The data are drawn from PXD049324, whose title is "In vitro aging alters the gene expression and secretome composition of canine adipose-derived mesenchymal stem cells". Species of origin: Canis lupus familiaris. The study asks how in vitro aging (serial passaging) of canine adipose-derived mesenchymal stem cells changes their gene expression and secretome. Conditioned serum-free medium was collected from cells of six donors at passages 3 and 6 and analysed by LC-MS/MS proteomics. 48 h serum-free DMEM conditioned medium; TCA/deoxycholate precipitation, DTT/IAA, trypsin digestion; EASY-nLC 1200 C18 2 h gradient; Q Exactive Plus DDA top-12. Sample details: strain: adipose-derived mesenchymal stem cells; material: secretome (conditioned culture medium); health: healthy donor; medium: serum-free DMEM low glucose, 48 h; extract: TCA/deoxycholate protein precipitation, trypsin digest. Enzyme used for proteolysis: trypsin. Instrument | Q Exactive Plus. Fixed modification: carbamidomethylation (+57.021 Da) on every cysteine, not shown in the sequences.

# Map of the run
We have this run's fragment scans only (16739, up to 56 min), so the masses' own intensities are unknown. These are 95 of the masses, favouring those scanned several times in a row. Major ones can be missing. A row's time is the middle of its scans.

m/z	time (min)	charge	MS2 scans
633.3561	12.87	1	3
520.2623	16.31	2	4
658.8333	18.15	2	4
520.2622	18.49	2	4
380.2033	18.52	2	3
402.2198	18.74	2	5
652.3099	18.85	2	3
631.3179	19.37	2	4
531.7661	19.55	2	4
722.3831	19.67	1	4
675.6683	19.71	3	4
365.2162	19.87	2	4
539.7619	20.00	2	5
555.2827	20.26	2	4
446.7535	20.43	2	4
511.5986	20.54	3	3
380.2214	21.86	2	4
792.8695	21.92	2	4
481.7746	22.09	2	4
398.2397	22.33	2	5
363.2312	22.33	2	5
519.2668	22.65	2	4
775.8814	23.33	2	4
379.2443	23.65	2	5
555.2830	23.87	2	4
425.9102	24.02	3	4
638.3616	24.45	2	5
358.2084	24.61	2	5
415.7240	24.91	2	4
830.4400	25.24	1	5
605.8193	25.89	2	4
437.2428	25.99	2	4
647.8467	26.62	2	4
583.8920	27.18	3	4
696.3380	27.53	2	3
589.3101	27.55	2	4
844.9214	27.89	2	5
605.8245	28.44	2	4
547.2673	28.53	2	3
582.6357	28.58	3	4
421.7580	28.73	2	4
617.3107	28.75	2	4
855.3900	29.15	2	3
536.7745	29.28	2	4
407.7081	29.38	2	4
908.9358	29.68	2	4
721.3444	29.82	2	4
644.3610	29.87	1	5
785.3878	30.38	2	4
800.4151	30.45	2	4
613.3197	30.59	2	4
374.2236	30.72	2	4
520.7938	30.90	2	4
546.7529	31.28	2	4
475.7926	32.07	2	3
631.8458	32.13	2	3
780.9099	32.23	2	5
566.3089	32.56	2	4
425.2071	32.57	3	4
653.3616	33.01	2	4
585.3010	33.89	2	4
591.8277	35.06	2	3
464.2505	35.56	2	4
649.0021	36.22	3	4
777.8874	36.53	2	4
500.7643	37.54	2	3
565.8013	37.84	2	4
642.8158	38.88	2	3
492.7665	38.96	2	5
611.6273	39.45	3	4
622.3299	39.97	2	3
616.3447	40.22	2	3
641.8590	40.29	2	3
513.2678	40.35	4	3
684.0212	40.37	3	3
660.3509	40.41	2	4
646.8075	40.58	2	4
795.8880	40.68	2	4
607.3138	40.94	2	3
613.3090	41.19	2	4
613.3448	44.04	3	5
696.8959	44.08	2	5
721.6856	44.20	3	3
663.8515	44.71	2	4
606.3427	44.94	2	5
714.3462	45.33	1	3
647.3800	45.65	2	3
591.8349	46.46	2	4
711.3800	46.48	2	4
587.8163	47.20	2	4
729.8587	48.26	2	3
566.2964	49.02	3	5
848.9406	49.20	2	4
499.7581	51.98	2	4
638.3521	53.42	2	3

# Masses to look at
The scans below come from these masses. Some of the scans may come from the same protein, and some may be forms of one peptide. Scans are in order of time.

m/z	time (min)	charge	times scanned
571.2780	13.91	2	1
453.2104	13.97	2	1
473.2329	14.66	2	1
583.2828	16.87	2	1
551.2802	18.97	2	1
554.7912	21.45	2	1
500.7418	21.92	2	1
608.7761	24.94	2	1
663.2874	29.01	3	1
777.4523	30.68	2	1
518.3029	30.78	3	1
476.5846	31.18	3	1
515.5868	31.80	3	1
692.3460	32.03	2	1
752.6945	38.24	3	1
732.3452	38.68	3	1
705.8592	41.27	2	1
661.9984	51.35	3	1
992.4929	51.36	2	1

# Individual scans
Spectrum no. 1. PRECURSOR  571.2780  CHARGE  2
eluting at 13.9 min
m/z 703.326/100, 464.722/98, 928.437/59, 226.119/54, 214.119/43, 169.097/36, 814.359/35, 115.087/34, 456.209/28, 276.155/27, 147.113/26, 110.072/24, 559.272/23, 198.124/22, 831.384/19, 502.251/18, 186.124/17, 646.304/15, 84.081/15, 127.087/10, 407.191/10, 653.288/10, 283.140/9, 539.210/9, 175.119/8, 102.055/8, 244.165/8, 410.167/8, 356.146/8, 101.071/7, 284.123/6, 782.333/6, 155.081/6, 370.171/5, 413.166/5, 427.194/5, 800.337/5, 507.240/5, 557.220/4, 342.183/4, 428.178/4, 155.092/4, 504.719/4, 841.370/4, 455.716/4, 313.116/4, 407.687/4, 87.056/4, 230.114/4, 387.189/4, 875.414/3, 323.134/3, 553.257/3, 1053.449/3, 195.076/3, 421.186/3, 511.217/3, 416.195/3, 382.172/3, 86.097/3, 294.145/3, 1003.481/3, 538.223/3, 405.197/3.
Peptide: VNPQGSGPEEK
Estimated probability: 99%
Close rivals: n/a
From: Glypican-1 (GPC1, A0A8P0PP94)
Peak annotations: 147.113 -> y(1) +K, 276.155 -> y(2) +E, 405.197 -> y(3) +E, 502.251 -> y(4) +P, 559.272 -> y(5) +G, 646.304 -> y(6) +S, 703.326 -> y(7) +G, 831.384 -> y(8) +Q, 416.195 -> y(8)^2, 928.437 -> y(9) +P, 464.722 -> y(9)^2, 214.119 -> b(2) +VN, 387.189 -> y(3)-H2O, 814.359 -> y(8)-NH3, 407.191 -> y(8)-H2O^2, 407.687 -> y(8)-NH3^2, 455.716 -> y(9)-H2O^2, 456.209 -> y(9)-NH3^2, 294.145 -> b(3)-NH3, 186.124 -> a(2), 127.087 -> int. GP-CO, 155.081 -> int. GP, 198.124 -> int. PQ-CO, 226.119 -> int. PQ, 283.140 -> int. PQG, 284.123 -> int. GPE, 356.146 -> int. PEE, 370.171 -> int. PQGS, 413.166 -> int. GPEE, 427.194 -> int. PQGSG, 84.081 -> Imm-K-NH3, 87.056 -> Imm-N, 101.071 -> Imm-Q, 102.055 -> Imm-E

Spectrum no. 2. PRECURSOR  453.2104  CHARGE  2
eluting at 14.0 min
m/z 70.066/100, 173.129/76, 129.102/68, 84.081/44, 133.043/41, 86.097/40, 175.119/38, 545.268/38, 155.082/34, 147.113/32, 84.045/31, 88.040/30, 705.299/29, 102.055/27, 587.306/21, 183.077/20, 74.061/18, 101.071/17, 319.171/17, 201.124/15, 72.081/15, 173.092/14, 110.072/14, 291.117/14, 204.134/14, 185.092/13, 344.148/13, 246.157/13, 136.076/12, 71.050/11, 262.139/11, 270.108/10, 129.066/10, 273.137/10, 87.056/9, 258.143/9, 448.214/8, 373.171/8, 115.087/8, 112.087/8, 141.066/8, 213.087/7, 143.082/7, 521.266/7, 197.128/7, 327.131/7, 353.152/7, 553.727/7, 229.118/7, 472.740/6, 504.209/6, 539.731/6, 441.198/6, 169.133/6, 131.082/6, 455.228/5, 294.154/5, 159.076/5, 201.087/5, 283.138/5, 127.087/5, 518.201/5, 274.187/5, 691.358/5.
Peptide: TVCPEGSR
Estimated probability: 98%
Close rivals: n/a
From: Epidermal growth factor receptor kinase substrate 8 (A0A8C0RTH5)
Peak annotations: 175.119 -> y(1) +R, 319.171 -> y(3) +GS, 448.214 -> y(4) +E, 545.268 -> y(5) +P, 273.137 -> y(5)^2, 705.299 -> y(6) +C, 353.152 -> y(6)^2, 201.124 -> b(2) +TV, 344.148 -> y(6)-H2O^2, 74.061 -> a(1), 173.129 -> a(2), 70.066 -> Imm-P, 72.081 -> Imm-V, 84.045 -> Imm-E-H2O, 102.055 -> Imm-E, 112.087 -> Imm-R-NH3, 133.043 -> Imm-C(cam)

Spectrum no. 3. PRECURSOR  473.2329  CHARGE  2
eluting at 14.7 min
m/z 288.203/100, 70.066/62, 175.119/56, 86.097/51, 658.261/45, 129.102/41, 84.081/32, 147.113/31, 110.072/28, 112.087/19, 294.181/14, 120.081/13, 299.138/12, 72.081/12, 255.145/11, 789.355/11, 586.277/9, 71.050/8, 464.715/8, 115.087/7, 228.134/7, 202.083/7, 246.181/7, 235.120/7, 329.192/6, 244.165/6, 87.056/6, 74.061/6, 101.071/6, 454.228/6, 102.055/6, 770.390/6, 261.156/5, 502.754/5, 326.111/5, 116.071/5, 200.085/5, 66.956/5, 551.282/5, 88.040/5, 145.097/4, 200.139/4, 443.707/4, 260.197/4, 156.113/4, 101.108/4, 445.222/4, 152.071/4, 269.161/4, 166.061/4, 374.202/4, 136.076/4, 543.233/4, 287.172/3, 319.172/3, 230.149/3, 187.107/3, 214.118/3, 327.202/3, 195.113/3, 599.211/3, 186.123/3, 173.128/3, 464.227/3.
Peptide: RPCEDLR
Estimated probability: 85%
Close rivals: something unlisted (15%)
From: Kringle domain-containing protein (PIK3IP1, A0A8C0NUU5)
Peak annotations: 175.119 -> y(1) +R, 288.203 -> y(2) +L, 789.355 -> y(6), 543.233 -> b(4), 658.261 -> b(5) +D, 464.227 -> p-H2O^2, 464.715 -> p-NH3^2, 70.066 -> Imm-P, 86.097 -> Imm-L/I, 88.040 -> Imm-D, 102.055 -> Imm-E, 112.087 -> Imm-R-NH3

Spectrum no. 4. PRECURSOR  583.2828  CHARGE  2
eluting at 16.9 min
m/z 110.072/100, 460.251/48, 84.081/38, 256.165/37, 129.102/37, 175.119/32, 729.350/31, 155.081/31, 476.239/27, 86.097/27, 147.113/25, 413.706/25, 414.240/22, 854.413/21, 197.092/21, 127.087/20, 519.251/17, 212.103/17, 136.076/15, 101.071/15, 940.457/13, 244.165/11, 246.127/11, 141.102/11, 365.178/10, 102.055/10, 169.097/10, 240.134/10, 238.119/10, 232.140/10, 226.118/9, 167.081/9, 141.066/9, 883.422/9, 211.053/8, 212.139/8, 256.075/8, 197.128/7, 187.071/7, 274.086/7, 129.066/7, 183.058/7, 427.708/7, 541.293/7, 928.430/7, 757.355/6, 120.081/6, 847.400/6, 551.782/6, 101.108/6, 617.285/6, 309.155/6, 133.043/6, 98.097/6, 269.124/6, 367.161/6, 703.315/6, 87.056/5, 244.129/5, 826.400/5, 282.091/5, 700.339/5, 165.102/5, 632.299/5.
Peptide: GAPGGPPGDPTSR
Estimated probability: 99%
Close rivals: n/a
From: ADAM metallopeptidase with thrombospondin type 1 motif 15 (ADAMTS15, A0A8C0SBP0)
Peak annotations: 175.119 -> y(1) +R, 460.251 -> y(4) +PTS, 632.299 -> y(6) +GD, 729.350 -> y(7) +P, 365.178 -> y(7)^2, 826.400 -> y(8) +P, 413.706 -> y(8)^2, 883.422 -> y(9) +G, 940.457 -> y(10) +G, 519.251 -> y(11)^2 +P, 129.066 -> b(2) +GA, 226.118 -> b(3) +P, 101.071 -> a(2), 212.103 -> int. PGG, 309.155 -> int. PGGP, 367.161 -> int. PPGD

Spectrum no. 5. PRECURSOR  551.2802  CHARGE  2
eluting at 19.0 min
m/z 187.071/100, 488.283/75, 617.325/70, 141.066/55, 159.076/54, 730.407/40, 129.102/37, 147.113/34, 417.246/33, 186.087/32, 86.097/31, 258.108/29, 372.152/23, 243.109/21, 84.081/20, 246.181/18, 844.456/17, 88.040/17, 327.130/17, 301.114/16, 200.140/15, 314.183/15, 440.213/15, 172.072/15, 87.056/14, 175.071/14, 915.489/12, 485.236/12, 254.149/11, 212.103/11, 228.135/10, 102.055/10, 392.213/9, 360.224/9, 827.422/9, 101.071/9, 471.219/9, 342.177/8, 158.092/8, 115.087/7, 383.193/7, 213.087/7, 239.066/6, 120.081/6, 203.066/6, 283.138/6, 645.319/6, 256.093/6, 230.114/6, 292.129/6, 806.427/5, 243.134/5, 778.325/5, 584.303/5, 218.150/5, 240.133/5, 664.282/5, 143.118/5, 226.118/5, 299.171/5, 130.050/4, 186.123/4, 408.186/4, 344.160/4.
Peptide: QENIDIDVR
Estimated probability: 85%
Close rivals: something unlisted (15%)
From: N6-Methyl-AMP deaminase (ADAL, A0A8C0RNQ1)
Peak annotations: 617.325 -> y(5), 730.407 -> y(6) +I, 844.456 -> y(7) +N, 258.108 -> b(2) +QE, 372.152 -> b(3) +N, 485.236 -> b(4) +I, 158.092 -> y(1)-NH3, 827.422 -> y(7)-NH3, 101.071 -> a(1), 230.114 -> a(2), 344.160 -> a(3), 86.097 -> Imm-L/I, 87.056 -> Imm-N, 88.040 -> Imm-D, 102.055 -> Imm-E

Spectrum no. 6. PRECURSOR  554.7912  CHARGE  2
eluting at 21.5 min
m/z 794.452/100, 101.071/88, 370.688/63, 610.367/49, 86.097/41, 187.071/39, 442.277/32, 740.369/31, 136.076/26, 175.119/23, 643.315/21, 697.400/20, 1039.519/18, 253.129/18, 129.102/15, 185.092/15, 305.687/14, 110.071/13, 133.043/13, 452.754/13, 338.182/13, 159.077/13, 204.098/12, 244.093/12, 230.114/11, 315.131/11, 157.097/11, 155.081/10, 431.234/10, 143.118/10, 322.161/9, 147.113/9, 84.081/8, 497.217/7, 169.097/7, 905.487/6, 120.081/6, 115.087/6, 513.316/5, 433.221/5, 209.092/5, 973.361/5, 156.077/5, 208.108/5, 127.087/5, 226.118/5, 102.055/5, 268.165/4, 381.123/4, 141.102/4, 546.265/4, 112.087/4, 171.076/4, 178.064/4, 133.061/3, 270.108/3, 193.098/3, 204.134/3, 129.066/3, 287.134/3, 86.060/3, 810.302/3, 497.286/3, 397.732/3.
Peptide: ADQPSPAPGLR
Estimated probability: 99%
Close rivals: n/a
From: Kringle domain-containing protein (PIK3IP1, A0A8C0NUU5)
Peak annotations: 175.119 -> y(1) +R, 442.277 -> y(4) +PGL, 513.316 -> y(5) +A, 610.367 -> y(6) +P, 305.687 -> y(6)^2, 697.400 -> y(7) +S, 794.452 -> y(8) +P, 397.732 -> y(8)^2, 187.071 -> b(2) +AD, 315.131 -> b(3) +Q, 905.487 -> y(9)-NH3, 452.754 -> y(9)-H2O^2, 159.077 -> a(2), 287.134 -> a(3), 127.087 -> int. PG-CO, 141.102 -> int. PA-CO, 155.081 -> int. PG, 157.097 -> int. PS-CO, 169.097 -> int. PA, 185.092 -> int. PS, 226.118 -> int. QP, 244.093 -> int. DQ, 268.165 -> int. PGL, 86.097 -> Imm-L/I, 101.071 -> Imm-Q, 112.087 -> Imm-R-NH3

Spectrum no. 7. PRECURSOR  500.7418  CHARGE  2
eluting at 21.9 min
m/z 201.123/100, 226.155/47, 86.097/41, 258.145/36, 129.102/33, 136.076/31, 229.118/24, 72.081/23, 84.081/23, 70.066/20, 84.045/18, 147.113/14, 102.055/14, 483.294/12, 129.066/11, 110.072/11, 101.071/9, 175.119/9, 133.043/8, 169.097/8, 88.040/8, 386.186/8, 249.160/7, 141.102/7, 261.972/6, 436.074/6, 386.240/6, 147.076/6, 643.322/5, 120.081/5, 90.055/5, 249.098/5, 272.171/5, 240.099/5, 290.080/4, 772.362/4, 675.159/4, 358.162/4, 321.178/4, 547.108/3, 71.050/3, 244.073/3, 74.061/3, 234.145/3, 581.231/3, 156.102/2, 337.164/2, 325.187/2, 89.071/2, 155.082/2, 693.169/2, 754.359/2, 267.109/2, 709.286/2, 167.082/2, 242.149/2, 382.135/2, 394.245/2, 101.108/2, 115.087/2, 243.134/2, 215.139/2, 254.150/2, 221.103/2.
Peptide: not identified

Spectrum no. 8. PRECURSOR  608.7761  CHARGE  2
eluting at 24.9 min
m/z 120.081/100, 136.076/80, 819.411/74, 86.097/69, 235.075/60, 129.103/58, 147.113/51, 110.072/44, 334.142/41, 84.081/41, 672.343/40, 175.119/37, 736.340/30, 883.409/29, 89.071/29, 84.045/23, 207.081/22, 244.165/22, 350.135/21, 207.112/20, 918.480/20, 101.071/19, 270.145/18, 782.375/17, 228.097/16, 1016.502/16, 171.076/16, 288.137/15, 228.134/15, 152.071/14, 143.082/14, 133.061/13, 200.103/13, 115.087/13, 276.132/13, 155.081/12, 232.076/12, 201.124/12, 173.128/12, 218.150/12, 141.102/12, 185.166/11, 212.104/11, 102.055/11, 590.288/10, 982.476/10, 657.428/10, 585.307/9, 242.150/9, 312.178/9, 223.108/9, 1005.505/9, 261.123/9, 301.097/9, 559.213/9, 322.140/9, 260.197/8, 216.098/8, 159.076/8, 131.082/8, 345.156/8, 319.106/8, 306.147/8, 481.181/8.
Peptide: M[Oxidation]SVFSNNM[Oxidation]VR
Estimated probability: 90%
Close rivals: n/a
From: Cathepsin F (A0A8C0NM82)
Peak annotations: 175.119 -> y(1) +R, 736.340 -> y(6), 883.409 -> y(7) +F, 982.476 -> y(8) +V, 235.075 -> b(2) +M[Oxidation]S, 334.142 -> b(3) +V, 585.307 -> y(5)-CH4SO, 672.343 -> y(6)-CH4SO, 819.411 -> y(7)-CH4SO, 918.480 -> y(8)-CH4SO, 1005.505 -> y(9)-CH4SO, 171.076 -> b(2)-CH4SO, 270.145 -> b(3)-CH4SO, 207.081 -> a(2), 306.147 -> a(3), 120.081 -> Imm-F

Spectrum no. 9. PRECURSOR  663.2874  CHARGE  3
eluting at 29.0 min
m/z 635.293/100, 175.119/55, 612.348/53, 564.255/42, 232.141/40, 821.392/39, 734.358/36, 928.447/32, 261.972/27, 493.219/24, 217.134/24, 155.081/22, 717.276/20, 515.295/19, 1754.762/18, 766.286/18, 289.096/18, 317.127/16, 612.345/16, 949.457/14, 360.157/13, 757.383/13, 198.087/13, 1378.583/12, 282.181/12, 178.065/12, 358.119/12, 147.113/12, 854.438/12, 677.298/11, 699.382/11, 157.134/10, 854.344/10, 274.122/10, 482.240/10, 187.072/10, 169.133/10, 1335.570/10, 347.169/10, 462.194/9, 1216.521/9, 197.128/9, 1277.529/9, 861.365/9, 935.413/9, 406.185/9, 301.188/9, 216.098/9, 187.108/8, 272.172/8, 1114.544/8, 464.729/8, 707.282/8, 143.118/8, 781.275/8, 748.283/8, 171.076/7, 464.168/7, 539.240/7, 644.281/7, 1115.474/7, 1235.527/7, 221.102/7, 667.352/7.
Peptide: CGVM[Oxidation]ASSGLCQSVAASCAR
Estimated probability: 99%
Close rivals: n/a
From: Microfibril associated protein 2 (MFAP2, A0A8C0RH10)
Peak annotations: 175.119 -> y(1) +R, 406.185 -> y(3) +CA, 493.219 -> y(4) +S, 564.255 -> y(5) +A, 635.293 -> y(6) +A, 734.358 -> y(7) +V, 821.392 -> y(8) +S, 949.457 -> y(9) +Q, 317.127 -> b(3) +CGV, 464.168 -> b(4) +M[Oxidation], 766.286 -> b(8), 274.122 -> y(5)-NH3^2, 861.365 -> b(9)-H2O

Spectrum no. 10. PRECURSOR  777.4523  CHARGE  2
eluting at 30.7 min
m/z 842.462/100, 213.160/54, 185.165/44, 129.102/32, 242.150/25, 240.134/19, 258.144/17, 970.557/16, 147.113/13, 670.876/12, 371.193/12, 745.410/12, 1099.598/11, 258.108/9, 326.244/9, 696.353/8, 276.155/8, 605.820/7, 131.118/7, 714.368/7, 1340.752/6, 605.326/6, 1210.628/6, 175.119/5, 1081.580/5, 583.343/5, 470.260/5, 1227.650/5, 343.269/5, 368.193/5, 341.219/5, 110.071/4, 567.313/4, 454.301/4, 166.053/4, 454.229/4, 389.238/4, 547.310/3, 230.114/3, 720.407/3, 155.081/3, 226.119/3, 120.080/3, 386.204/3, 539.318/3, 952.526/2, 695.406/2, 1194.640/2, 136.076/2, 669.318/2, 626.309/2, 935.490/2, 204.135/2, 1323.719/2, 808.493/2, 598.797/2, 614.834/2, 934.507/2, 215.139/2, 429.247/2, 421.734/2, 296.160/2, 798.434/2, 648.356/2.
Peptide: LVLQEKPPTGTLEK selected as M+1
Estimated probability: 99%
Close rivals: n/a
From: Glypican-1 (GPC1, A0A8P0PP94)
Peak annotations: 147.113 -> y(1) +K, 276.155 -> y(2) +E, 389.238 -> y(3) +L, 547.310 -> y(5) +GT, 648.356 -> y(6) +T, 745.410 -> y(7) +P, 842.462 -> y(8) +P, 421.734 -> y(8)^2, 970.557 -> y(9) +K, 1099.598 -> y(10) +E, 1227.650 -> y(11) +Q, 1340.752 -> y(12) +L, 670.876 -> y(12)^2, 720.407 -> y(13)^2 +V, 213.160 -> b(2) +LV, 326.244 -> b(3) +L, 454.301 -> b(4) +Q, 583.343 -> b(5) +E, 808.493 -> b(7) +KP, 129.102 -> y(1)-H2O, 258.144 -> y(2)-H2O, 1081.580 -> y(10)-H2O, 1210.628 -> y(11)-NH3, 605.326 -> y(11)-H2O^2, 605.820 -> y(11)-NH3^2, 1323.719 -> y(12)-NH3, 185.165 -> a(2), 215.139 -> int. TL, 230.114 -> int. QE-CO, 242.150 -> int. LQ, 258.108 -> int. QE, 296.160 -> int. PPT, 341.219 -> int. VLQ, 368.193 -> int. QEK-H2O, 371.193 -> int. LQE, 386.204 -> int. QEK, 454.229 -> int. PPTGT, 470.260 -> int. VLQE, 567.313 -> int. PPTGTL

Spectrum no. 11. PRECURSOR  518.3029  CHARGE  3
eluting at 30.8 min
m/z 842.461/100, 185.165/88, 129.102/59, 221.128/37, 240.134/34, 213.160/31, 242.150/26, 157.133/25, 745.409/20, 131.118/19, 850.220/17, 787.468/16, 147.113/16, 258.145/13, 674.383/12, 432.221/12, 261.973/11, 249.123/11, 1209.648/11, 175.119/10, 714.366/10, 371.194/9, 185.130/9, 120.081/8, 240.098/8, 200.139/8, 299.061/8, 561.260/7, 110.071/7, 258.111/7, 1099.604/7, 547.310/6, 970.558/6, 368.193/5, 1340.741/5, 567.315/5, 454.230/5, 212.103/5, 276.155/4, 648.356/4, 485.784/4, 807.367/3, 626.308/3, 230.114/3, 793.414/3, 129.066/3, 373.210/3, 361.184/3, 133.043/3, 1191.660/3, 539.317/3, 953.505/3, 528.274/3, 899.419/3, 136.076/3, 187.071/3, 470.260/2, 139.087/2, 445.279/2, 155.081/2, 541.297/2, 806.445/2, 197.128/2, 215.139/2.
Peptide: LVLQEKPPTGTLEK
Estimated probability: 99%
Close rivals: n/a
From: Glypican-1 (GPC1, A0A8P0PP94)
Peak annotations: 147.113 -> y(1) +K, 276.155 -> y(2) +E, 547.310 -> y(5) +GTL, 648.356 -> y(6) +T, 745.409 -> y(7) +P, 373.210 -> y(7)^2, 842.461 -> y(8) +P, 970.558 -> y(9) +K, 485.784 -> y(9)^2, 1099.604 -> y(10) +E, 1340.741 -> y(12) +LQ, 213.160 -> b(2) +LV, 129.102 -> y(1)-H2O, 258.145 -> y(2)-H2O, 541.297 -> y(10)-H2O^2, 1209.648 -> y(11)-H2O, 185.165 -> a(2), 197.128 -> int. TL-H2O, 215.139 -> int. TL, 242.150 -> int. LQ, 371.194 -> int. LQE, 454.230 -> int. PPTGT, 470.260 -> int. VLQE, 567.315 -> int. PPTGTL

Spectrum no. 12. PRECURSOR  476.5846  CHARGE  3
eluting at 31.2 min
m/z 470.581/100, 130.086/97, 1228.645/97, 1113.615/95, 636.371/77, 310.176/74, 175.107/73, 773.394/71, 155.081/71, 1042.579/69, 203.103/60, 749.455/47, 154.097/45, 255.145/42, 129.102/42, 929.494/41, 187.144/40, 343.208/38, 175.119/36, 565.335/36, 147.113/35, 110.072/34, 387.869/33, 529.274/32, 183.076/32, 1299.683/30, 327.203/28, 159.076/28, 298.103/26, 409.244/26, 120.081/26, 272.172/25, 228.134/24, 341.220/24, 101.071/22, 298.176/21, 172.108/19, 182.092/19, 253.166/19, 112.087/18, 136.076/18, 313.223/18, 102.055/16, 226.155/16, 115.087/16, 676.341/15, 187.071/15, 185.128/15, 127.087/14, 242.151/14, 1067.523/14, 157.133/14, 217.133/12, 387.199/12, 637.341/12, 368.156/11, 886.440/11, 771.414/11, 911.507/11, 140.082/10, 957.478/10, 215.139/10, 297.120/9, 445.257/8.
Peptide: QADALRPFGEAPR
Estimated probability: 99%
Close rivals: n/a
From: Glypican-1 (GPC1, A0A8P0PP94)
Peak annotations: 175.119 -> y(1) +R, 272.172 -> y(2) +P, 343.208 -> y(3) +A, 172.108 -> y(3)^2, 529.274 -> y(5) +GE, 676.341 -> y(6) +F, 773.394 -> y(7) +P, 387.199 -> y(7)^2, 929.494 -> y(8) +R, 1042.579 -> y(9) +L, 1113.615 -> y(10) +A, 1228.645 -> y(11) +D, 1299.683 -> y(12) +A, 255.145 -> y(2)-NH3, 182.092 -> b(2)-H2O, 183.076 -> b(2)-NH3, 297.120 -> b(3)-H2O, 298.103 -> b(3)-NH3, 368.156 -> b(4)-H2O, 637.341 -> b(6)-H2O, 1067.523 -> b(10)-H2O, 101.071 -> a(1), 470.581 -> p-H2O^3, 157.133 -> int. AL-CO, 159.076 -> int. AD-CO, 185.128 -> int. AL, 187.071 -> int. AD, 102.055 -> Imm-E, 112.087 -> Imm-R-NH3, 120.081 -> Imm-F

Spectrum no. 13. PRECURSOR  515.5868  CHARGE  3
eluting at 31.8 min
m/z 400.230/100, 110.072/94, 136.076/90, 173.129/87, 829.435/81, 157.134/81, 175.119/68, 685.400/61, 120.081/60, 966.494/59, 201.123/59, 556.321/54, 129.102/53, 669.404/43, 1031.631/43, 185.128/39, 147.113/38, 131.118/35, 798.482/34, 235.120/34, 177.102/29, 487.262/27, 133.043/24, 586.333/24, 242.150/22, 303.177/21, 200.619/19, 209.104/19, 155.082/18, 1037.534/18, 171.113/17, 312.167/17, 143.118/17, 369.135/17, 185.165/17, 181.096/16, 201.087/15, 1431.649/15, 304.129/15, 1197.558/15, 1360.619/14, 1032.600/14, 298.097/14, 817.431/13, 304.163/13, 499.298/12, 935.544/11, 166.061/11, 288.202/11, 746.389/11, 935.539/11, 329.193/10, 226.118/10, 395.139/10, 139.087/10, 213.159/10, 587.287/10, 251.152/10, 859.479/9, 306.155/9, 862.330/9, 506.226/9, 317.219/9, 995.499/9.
Peptide: LAYCAHCLGVPGAR
Estimated probability: 99%
Close rivals: n/a
From: Glypican-1 (GPC1, A0A8P0PP94)
Peak annotations: 175.119 -> y(1) +R, 303.177 -> y(3) +GA, 400.230 -> y(4) +P, 200.619 -> y(4)^2, 499.298 -> y(5) +V, 556.321 -> y(6) +G, 669.404 -> y(7) +L, 829.435 -> y(8) +C, 966.494 -> y(9) +H, 1037.534 -> y(10) +A, 1197.558 -> y(11) +C, 1360.619 -> y(12) +Y, 1431.649 -> y(13) +A, 185.128 -> b(2) +LA, 157.134 -> a(2), 143.118 -> int. LG-CO, 155.082 -> int. PG, 171.113 -> int. LG, 209.104 -> int. AH, 226.118 -> int. PGA, 298.097 -> int. HC, 369.135 -> int. CAH, 395.139 -> int. AYC, 110.072 -> Imm-H, 133.043 -> Imm-C(cam), 136.076 -> Imm-Y

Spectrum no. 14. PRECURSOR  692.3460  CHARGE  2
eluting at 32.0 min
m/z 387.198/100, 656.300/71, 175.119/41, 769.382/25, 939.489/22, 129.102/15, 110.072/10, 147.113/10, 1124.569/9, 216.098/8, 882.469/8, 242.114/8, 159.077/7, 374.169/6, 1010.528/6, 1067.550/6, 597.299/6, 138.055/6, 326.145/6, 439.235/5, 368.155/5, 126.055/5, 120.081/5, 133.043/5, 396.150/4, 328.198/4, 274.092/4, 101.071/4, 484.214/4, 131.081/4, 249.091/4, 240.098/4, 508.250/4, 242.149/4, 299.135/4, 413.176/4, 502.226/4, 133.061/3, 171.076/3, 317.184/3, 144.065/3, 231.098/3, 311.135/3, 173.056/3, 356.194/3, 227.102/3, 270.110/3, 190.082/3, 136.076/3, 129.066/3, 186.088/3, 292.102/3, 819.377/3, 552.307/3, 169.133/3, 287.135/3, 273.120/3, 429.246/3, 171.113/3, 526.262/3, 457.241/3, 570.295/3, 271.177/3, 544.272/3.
Peptide: ASTGGAGLLPGDPDR
Estimated probability: 99%
Close rivals: n/a
From: AHNAK nucleoprotein 2 (A0A8C0PXZ1)
Peak annotations: 175.119 -> y(1) +R, 387.198 -> y(3) +PD, 656.300 -> y(6) +PGD, 769.382 -> y(7) +L, 939.489 -> y(9) +GL, 1010.528 -> y(10) +A, 1067.550 -> y(11) +G, 1124.569 -> y(12) +G, 159.077 -> b(2) +AS, 374.169 -> b(5) +TGG, 502.226 -> b(7) +AG, 882.469 -> b(11), 273.120 -> y(2)-NH3, 242.114 -> b(3)-H2O, 299.135 -> b(4)-H2O, 484.214 -> b(7)-H2O, 597.299 -> b(8)-H2O, 131.081 -> a(2), 101.071 -> int. GA-CO, 129.066 -> int. GA, 171.113 -> int. GL, 173.056 -> int. GD, 186.088 -> int. GGA, 216.098 -> int. TGG, 242.149 -> int. AGL, 270.110 -> int. PGD, 287.135 -> int. TGGA

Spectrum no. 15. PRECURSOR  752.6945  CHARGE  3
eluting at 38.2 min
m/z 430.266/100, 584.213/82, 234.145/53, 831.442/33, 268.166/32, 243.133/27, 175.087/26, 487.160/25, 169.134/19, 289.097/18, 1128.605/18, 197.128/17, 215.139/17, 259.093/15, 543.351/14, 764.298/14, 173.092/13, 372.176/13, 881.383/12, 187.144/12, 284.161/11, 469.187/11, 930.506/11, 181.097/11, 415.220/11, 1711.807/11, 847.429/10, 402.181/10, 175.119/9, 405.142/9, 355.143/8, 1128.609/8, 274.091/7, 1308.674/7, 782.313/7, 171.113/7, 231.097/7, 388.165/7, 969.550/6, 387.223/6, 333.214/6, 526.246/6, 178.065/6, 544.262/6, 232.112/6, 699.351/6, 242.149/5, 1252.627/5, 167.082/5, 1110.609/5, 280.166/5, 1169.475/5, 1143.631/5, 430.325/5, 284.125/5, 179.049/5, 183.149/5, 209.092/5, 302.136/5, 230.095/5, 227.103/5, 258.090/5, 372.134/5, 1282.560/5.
Peptide: ATLEEPPCNDPTVCQLPVSK selected as M+1
Estimated probability: 99%
Close rivals: n/a
From: Cathepsin F (A0A8C0NM82)
Peak annotations: 234.145 -> y(2) +SK, 333.214 -> y(3) +V, 430.266 -> y(4) +P, 543.351 -> y(5) +L, 831.442 -> y(7) +CQ, 930.506 -> y(8) +V, 1128.609 -> y(10) +PT, 1711.807 -> y(15), 173.092 -> b(2) +AT, 415.220 -> b(4) +LE, 544.262 -> b(5) +E, 268.166 -> b(3)-H2O, 526.246 -> b(5)-H2O, 387.223 -> a(4), 284.161 -> int. PVS, 355.143 -> int. PPC, 372.134 -> int. PCN, 372.176 -> int. LEE, 388.165 -> int. VCQ, 402.181 -> int. CQL, 469.187 -> int. PPCN, 487.160 -> int. PCND, 584.213 -> int. PPCND, 699.351 -> int. PTVCQL

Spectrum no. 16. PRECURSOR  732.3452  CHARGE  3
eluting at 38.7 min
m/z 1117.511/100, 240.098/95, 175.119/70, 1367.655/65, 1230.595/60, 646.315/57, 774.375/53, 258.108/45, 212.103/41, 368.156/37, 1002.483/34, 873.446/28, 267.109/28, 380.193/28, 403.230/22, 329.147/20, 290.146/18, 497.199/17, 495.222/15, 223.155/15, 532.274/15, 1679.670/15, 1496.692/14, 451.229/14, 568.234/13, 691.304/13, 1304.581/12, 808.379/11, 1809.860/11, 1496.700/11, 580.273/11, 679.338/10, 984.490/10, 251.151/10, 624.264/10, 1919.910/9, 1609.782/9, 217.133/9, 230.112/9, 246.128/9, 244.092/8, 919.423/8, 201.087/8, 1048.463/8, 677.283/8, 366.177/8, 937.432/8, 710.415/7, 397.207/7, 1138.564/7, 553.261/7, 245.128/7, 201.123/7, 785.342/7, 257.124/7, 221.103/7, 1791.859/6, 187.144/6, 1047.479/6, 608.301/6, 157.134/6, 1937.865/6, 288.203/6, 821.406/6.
Peptide: EQQEAIEHIDEVQNEIDR
Estimated probability: 99%
Close rivals: n/a
From: SET nuclear proto-oncogene (SET, A0A8I3Q0N4)
Peak annotations: 175.119 -> y(1) +R, 290.146 -> y(2) +D, 403.230 -> y(3) +I, 532.274 -> y(4) +E, 646.315 -> y(5) +N, 774.375 -> y(6) +Q, 873.446 -> y(7) +V, 1002.483 -> y(8) +E, 1117.511 -> y(9) +D, 1230.595 -> y(10) +I, 1367.655 -> y(11) +H, 1496.700 -> y(12) +E, 1609.782 -> y(13) +I, 1809.860 -> y(15) +EA, 258.108 -> b(2) +EQ, 1791.859 -> y(15)-H2O, 1919.910 -> y(16)-H2O, 240.098 -> b(2)-H2O, 368.156 -> b(3)-H2O, 497.199 -> b(4)-H2O, 568.234 -> b(5)-H2O, 1304.581 -> b(11)-H2O, 230.112 -> a(2), 201.087 -> int. EA, 223.155 -> int. HI-CO, 244.092 -> int. NE, 251.151 -> int. HI, 257.124 -> int. QQ, 267.109 -> int. EH, 329.147 -> int. QEA, 366.177 -> int. HID, 380.193 -> int. IEH, 451.229 -> int. AIEH, 495.222 -> int. EHID

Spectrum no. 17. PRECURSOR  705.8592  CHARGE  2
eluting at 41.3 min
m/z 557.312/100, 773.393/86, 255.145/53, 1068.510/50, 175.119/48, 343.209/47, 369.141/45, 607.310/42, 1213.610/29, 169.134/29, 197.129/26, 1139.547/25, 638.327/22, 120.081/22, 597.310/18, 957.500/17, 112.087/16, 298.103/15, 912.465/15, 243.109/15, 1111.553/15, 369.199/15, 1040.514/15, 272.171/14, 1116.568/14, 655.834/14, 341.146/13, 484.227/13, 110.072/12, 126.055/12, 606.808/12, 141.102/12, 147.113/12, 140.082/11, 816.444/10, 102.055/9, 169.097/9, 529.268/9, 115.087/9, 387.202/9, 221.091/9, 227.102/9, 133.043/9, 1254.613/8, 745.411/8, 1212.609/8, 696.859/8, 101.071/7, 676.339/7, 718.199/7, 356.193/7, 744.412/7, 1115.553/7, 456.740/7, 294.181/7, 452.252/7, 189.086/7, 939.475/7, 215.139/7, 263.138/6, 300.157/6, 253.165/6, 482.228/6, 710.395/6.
Against scan 12, the neutral mass is about 17.03 Da lighter. The peaks in common include that scan's y(1), y(2), y(3), y(5), y(6), y(7) and y(7)^2.
Peptide: [Gln->pyro-Glu]-QADALRPFGEAPR
Estimated probability: 99%
Close rivals: n/a
From: Glypican-1 (GPC1, A0A8P0PP94)
Peak annotations: 175.119 -> y(1) +R, 272.171 -> y(2) +P, 343.209 -> y(3) +A, 529.268 -> y(5) +GE, 676.339 -> y(6) +F, 773.393 -> y(7) +P, 387.202 -> y(7)^2, 557.312 -> y(10)^2 +ALR, 298.103 -> b(3) +[Gln->pyro-Glu]-QAD, 369.141 -> b(4) +A, 482.228 -> b(5) +L, 638.327 -> b(6) +R, 939.475 -> b(9) +PFG, 1068.510 -> b(10) +E, 1139.547 -> b(11) +A, 255.145 -> y(2)-NH3, 912.465 -> y(8)-NH3, 456.740 -> y(8)-NH3^2, 341.146 -> a(4), 1040.514 -> a(10), 1111.553 -> a(11), 696.859 -> p-H2O^2, 141.102 -> int. AP-CO, 169.097 -> int. AP, 300.157 -> int. DAL, 101.071 -> Imm-Q, 102.055 -> Imm-E, 112.087 -> Imm-R-NH3, 120.081 -> Imm-F

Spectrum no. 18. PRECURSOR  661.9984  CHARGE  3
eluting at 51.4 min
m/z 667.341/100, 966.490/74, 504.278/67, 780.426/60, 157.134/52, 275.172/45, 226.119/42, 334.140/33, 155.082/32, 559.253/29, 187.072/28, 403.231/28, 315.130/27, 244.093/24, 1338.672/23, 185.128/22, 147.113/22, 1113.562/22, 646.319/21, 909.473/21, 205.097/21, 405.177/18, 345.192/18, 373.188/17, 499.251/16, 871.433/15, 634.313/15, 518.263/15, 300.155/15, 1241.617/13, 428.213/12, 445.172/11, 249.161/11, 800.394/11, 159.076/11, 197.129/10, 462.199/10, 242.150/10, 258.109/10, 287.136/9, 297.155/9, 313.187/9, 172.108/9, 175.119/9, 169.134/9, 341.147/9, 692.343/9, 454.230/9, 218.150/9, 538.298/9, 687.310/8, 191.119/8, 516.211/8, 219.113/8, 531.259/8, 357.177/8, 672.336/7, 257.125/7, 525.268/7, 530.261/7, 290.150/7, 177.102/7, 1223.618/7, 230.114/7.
Peptide: ALQDAFPGAFGELYTQGAK
Estimated probability: 99%
Close rivals: n/a
From: Glypican-1 (GPC1, A0A8P0PP94)
Peak annotations: 147.113 -> y(1) +K, 218.150 -> y(2) +A, 275.172 -> y(3) +G, 403.231 -> y(4) +Q, 504.278 -> y(5) +T, 667.341 -> y(6) +Y, 780.426 -> y(7) +L, 909.473 -> y(8) +E, 966.490 -> y(9) +G, 1113.562 -> y(10) +F, 1241.617 -> y(12) +GA, 1338.672 -> y(13) +P, 185.128 -> b(2) +AL, 313.187 -> b(3) +Q, 428.213 -> b(4) +D, 499.251 -> b(5) +A, 646.319 -> b(6) +F, 800.394 -> b(8) +PG, 871.433 -> b(9) +A, 1223.618 -> y(12)-H2O, 157.134 -> a(2), 155.082 -> int. PG, 159.076 -> int. DA-CO, 177.102 -> int. FG-CO, 187.072 -> int. DA, 191.119 -> int. AF-CO, 205.097 -> int. FG, 219.113 -> int. AF, 226.119 -> int. PGA, 230.114 -> int. TQ, 242.150 -> int. LQ, 244.093 -> int. QD, 257.125 -> int. QGA, 287.136 -> int. TQG, 300.155 -> int. GEL, 315.130 -> int. QDA, 334.140 -> int. DAF, 357.177 -> int. LQD, 373.188 -> int. AFPG, 405.177 -> int. AFGE, 462.199 -> int. QDAF, 559.253 -> int. PGAFGE

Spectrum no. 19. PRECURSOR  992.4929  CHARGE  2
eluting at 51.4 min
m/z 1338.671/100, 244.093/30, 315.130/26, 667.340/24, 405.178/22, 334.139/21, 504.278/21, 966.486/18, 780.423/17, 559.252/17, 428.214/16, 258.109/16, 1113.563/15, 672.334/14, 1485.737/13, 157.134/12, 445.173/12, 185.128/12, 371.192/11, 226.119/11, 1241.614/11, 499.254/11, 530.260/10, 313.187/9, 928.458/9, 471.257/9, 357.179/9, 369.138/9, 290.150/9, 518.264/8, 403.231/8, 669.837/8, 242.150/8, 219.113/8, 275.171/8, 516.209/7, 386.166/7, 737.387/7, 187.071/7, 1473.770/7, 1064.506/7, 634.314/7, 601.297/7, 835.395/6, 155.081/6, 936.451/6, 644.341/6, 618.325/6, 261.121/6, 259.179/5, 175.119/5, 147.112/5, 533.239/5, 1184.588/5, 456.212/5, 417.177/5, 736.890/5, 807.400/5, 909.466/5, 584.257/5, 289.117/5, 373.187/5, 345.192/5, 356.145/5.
The same neutral mass as scan 18, in a different charge state and at about the same time. The peaks in common include scan 18's y(5), y(6), y(7), y(8), y(9), y(10), y(12) and y(13).
Peptide: ALQDAFPGAFGELYTQGAK
Estimated probability: 99%
Close rivals: n/a
From: Glypican-1 (GPC1, A0A8P0PP94)
Peak annotations: 147.112 -> y(1) +K, 275.171 -> y(3) +GA, 403.231 -> y(4) +Q, 504.278 -> y(5) +T, 667.340 -> y(6) +Y, 780.423 -> y(7) +L, 909.466 -> y(8) +E, 966.486 -> y(9) +G, 1113.563 -> y(10) +F, 1184.588 -> y(11) +A, 1241.614 -> y(12) +G, 1338.671 -> y(13) +P, 669.837 -> y(13)^2, 1485.737 -> y(14) +F, 185.128 -> b(2) +AL, 313.187 -> b(3) +Q, 428.214 -> b(4) +D, 499.254 -> b(5) +A, 157.134 -> a(2), 471.257 -> a(5), 155.081 -> int. PG, 187.071 -> int. DA, 219.113 -> int. AF, 226.119 -> int. PGA, 242.150 -> int. LQ, 244.093 -> int. QD, 315.130 -> int. QDA, 334.139 -> int. DAF, 357.179 -> int. LQD, 373.187 -> int. AFPG, 405.178 -> int. AFGE, 559.252 -> int. PGAFGE

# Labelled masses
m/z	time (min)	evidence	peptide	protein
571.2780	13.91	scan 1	VNPQGSGPEEK	GPC1
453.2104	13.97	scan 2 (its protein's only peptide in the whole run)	TVCPEGSR	Epidermal growth factor receptor kinase substrate 8 (A0A8C0RTH5) (rests on one peptide)
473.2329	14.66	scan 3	RPCEDLR	PIK3IP1
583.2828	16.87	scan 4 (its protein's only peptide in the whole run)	GAPGGPPGDPTSR	ADAMTS15 (rests on one peptide)
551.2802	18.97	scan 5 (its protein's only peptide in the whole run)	QENIDIDVR	ADAL (rests on one peptide)
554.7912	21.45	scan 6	ADQPSPAPGLR	PIK3IP1
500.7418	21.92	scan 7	unknown	-
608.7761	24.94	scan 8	M[Oxidation]SVFSNNM[Oxidation]VR	Cathepsin F (A0A8C0NM82)
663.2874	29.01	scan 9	CGVM[Oxidation]ASSGLCQSVAASCAR	MFAP2
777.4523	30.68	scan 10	LVLQEKPPTGTLEK selected as M+1	GPC1
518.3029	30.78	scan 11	LVLQEKPPTGTLEK	GPC1
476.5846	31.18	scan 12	QADALRPFGEAPR	GPC1
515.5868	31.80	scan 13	LAYCAHCLGVPGAR	GPC1
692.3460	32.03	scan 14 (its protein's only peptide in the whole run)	ASTGGAGLLPGDPDR	AHNAK nucleoprotein 2 (A0A8C0PXZ1) (rests on one peptide)
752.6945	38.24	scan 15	ATLEEPPCNDPTVCQLPVSK selected as M+1	Cathepsin F (A0A8C0NM82)
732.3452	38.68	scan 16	EQQEAIEHIDEVQNEIDR	SET
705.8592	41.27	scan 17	[Gln->pyro-Glu]-QADALRPFGEAPR	GPC1
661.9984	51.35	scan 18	ALQDAFPGAFGELYTQGAK	GPC1
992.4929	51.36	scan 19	ALQDAFPGAFGELYTQGAK	GPC1

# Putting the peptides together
- Scans 1, 10, 11, 12, 13, 17, 18 and 19: 5 peptides of Glypican-1 (GPC1, A0A8P0PP94). These scans cover residues 121-139, 195-207, 253-266, 348-358 and 364-377 of its 664 residues.
- Scans 3 and 6: 2 peptides of Kringle domain-containing protein (PIK3IP1, A0A8C0NUU5). These scans cover residues 40-50 and 99-105 of its 268 residues.
- Scans 8 and 15: 2 peptides of Cathepsin F (A0A8C0NM82). These scans cover residues 81-100 and 207-216 of its 484 residues.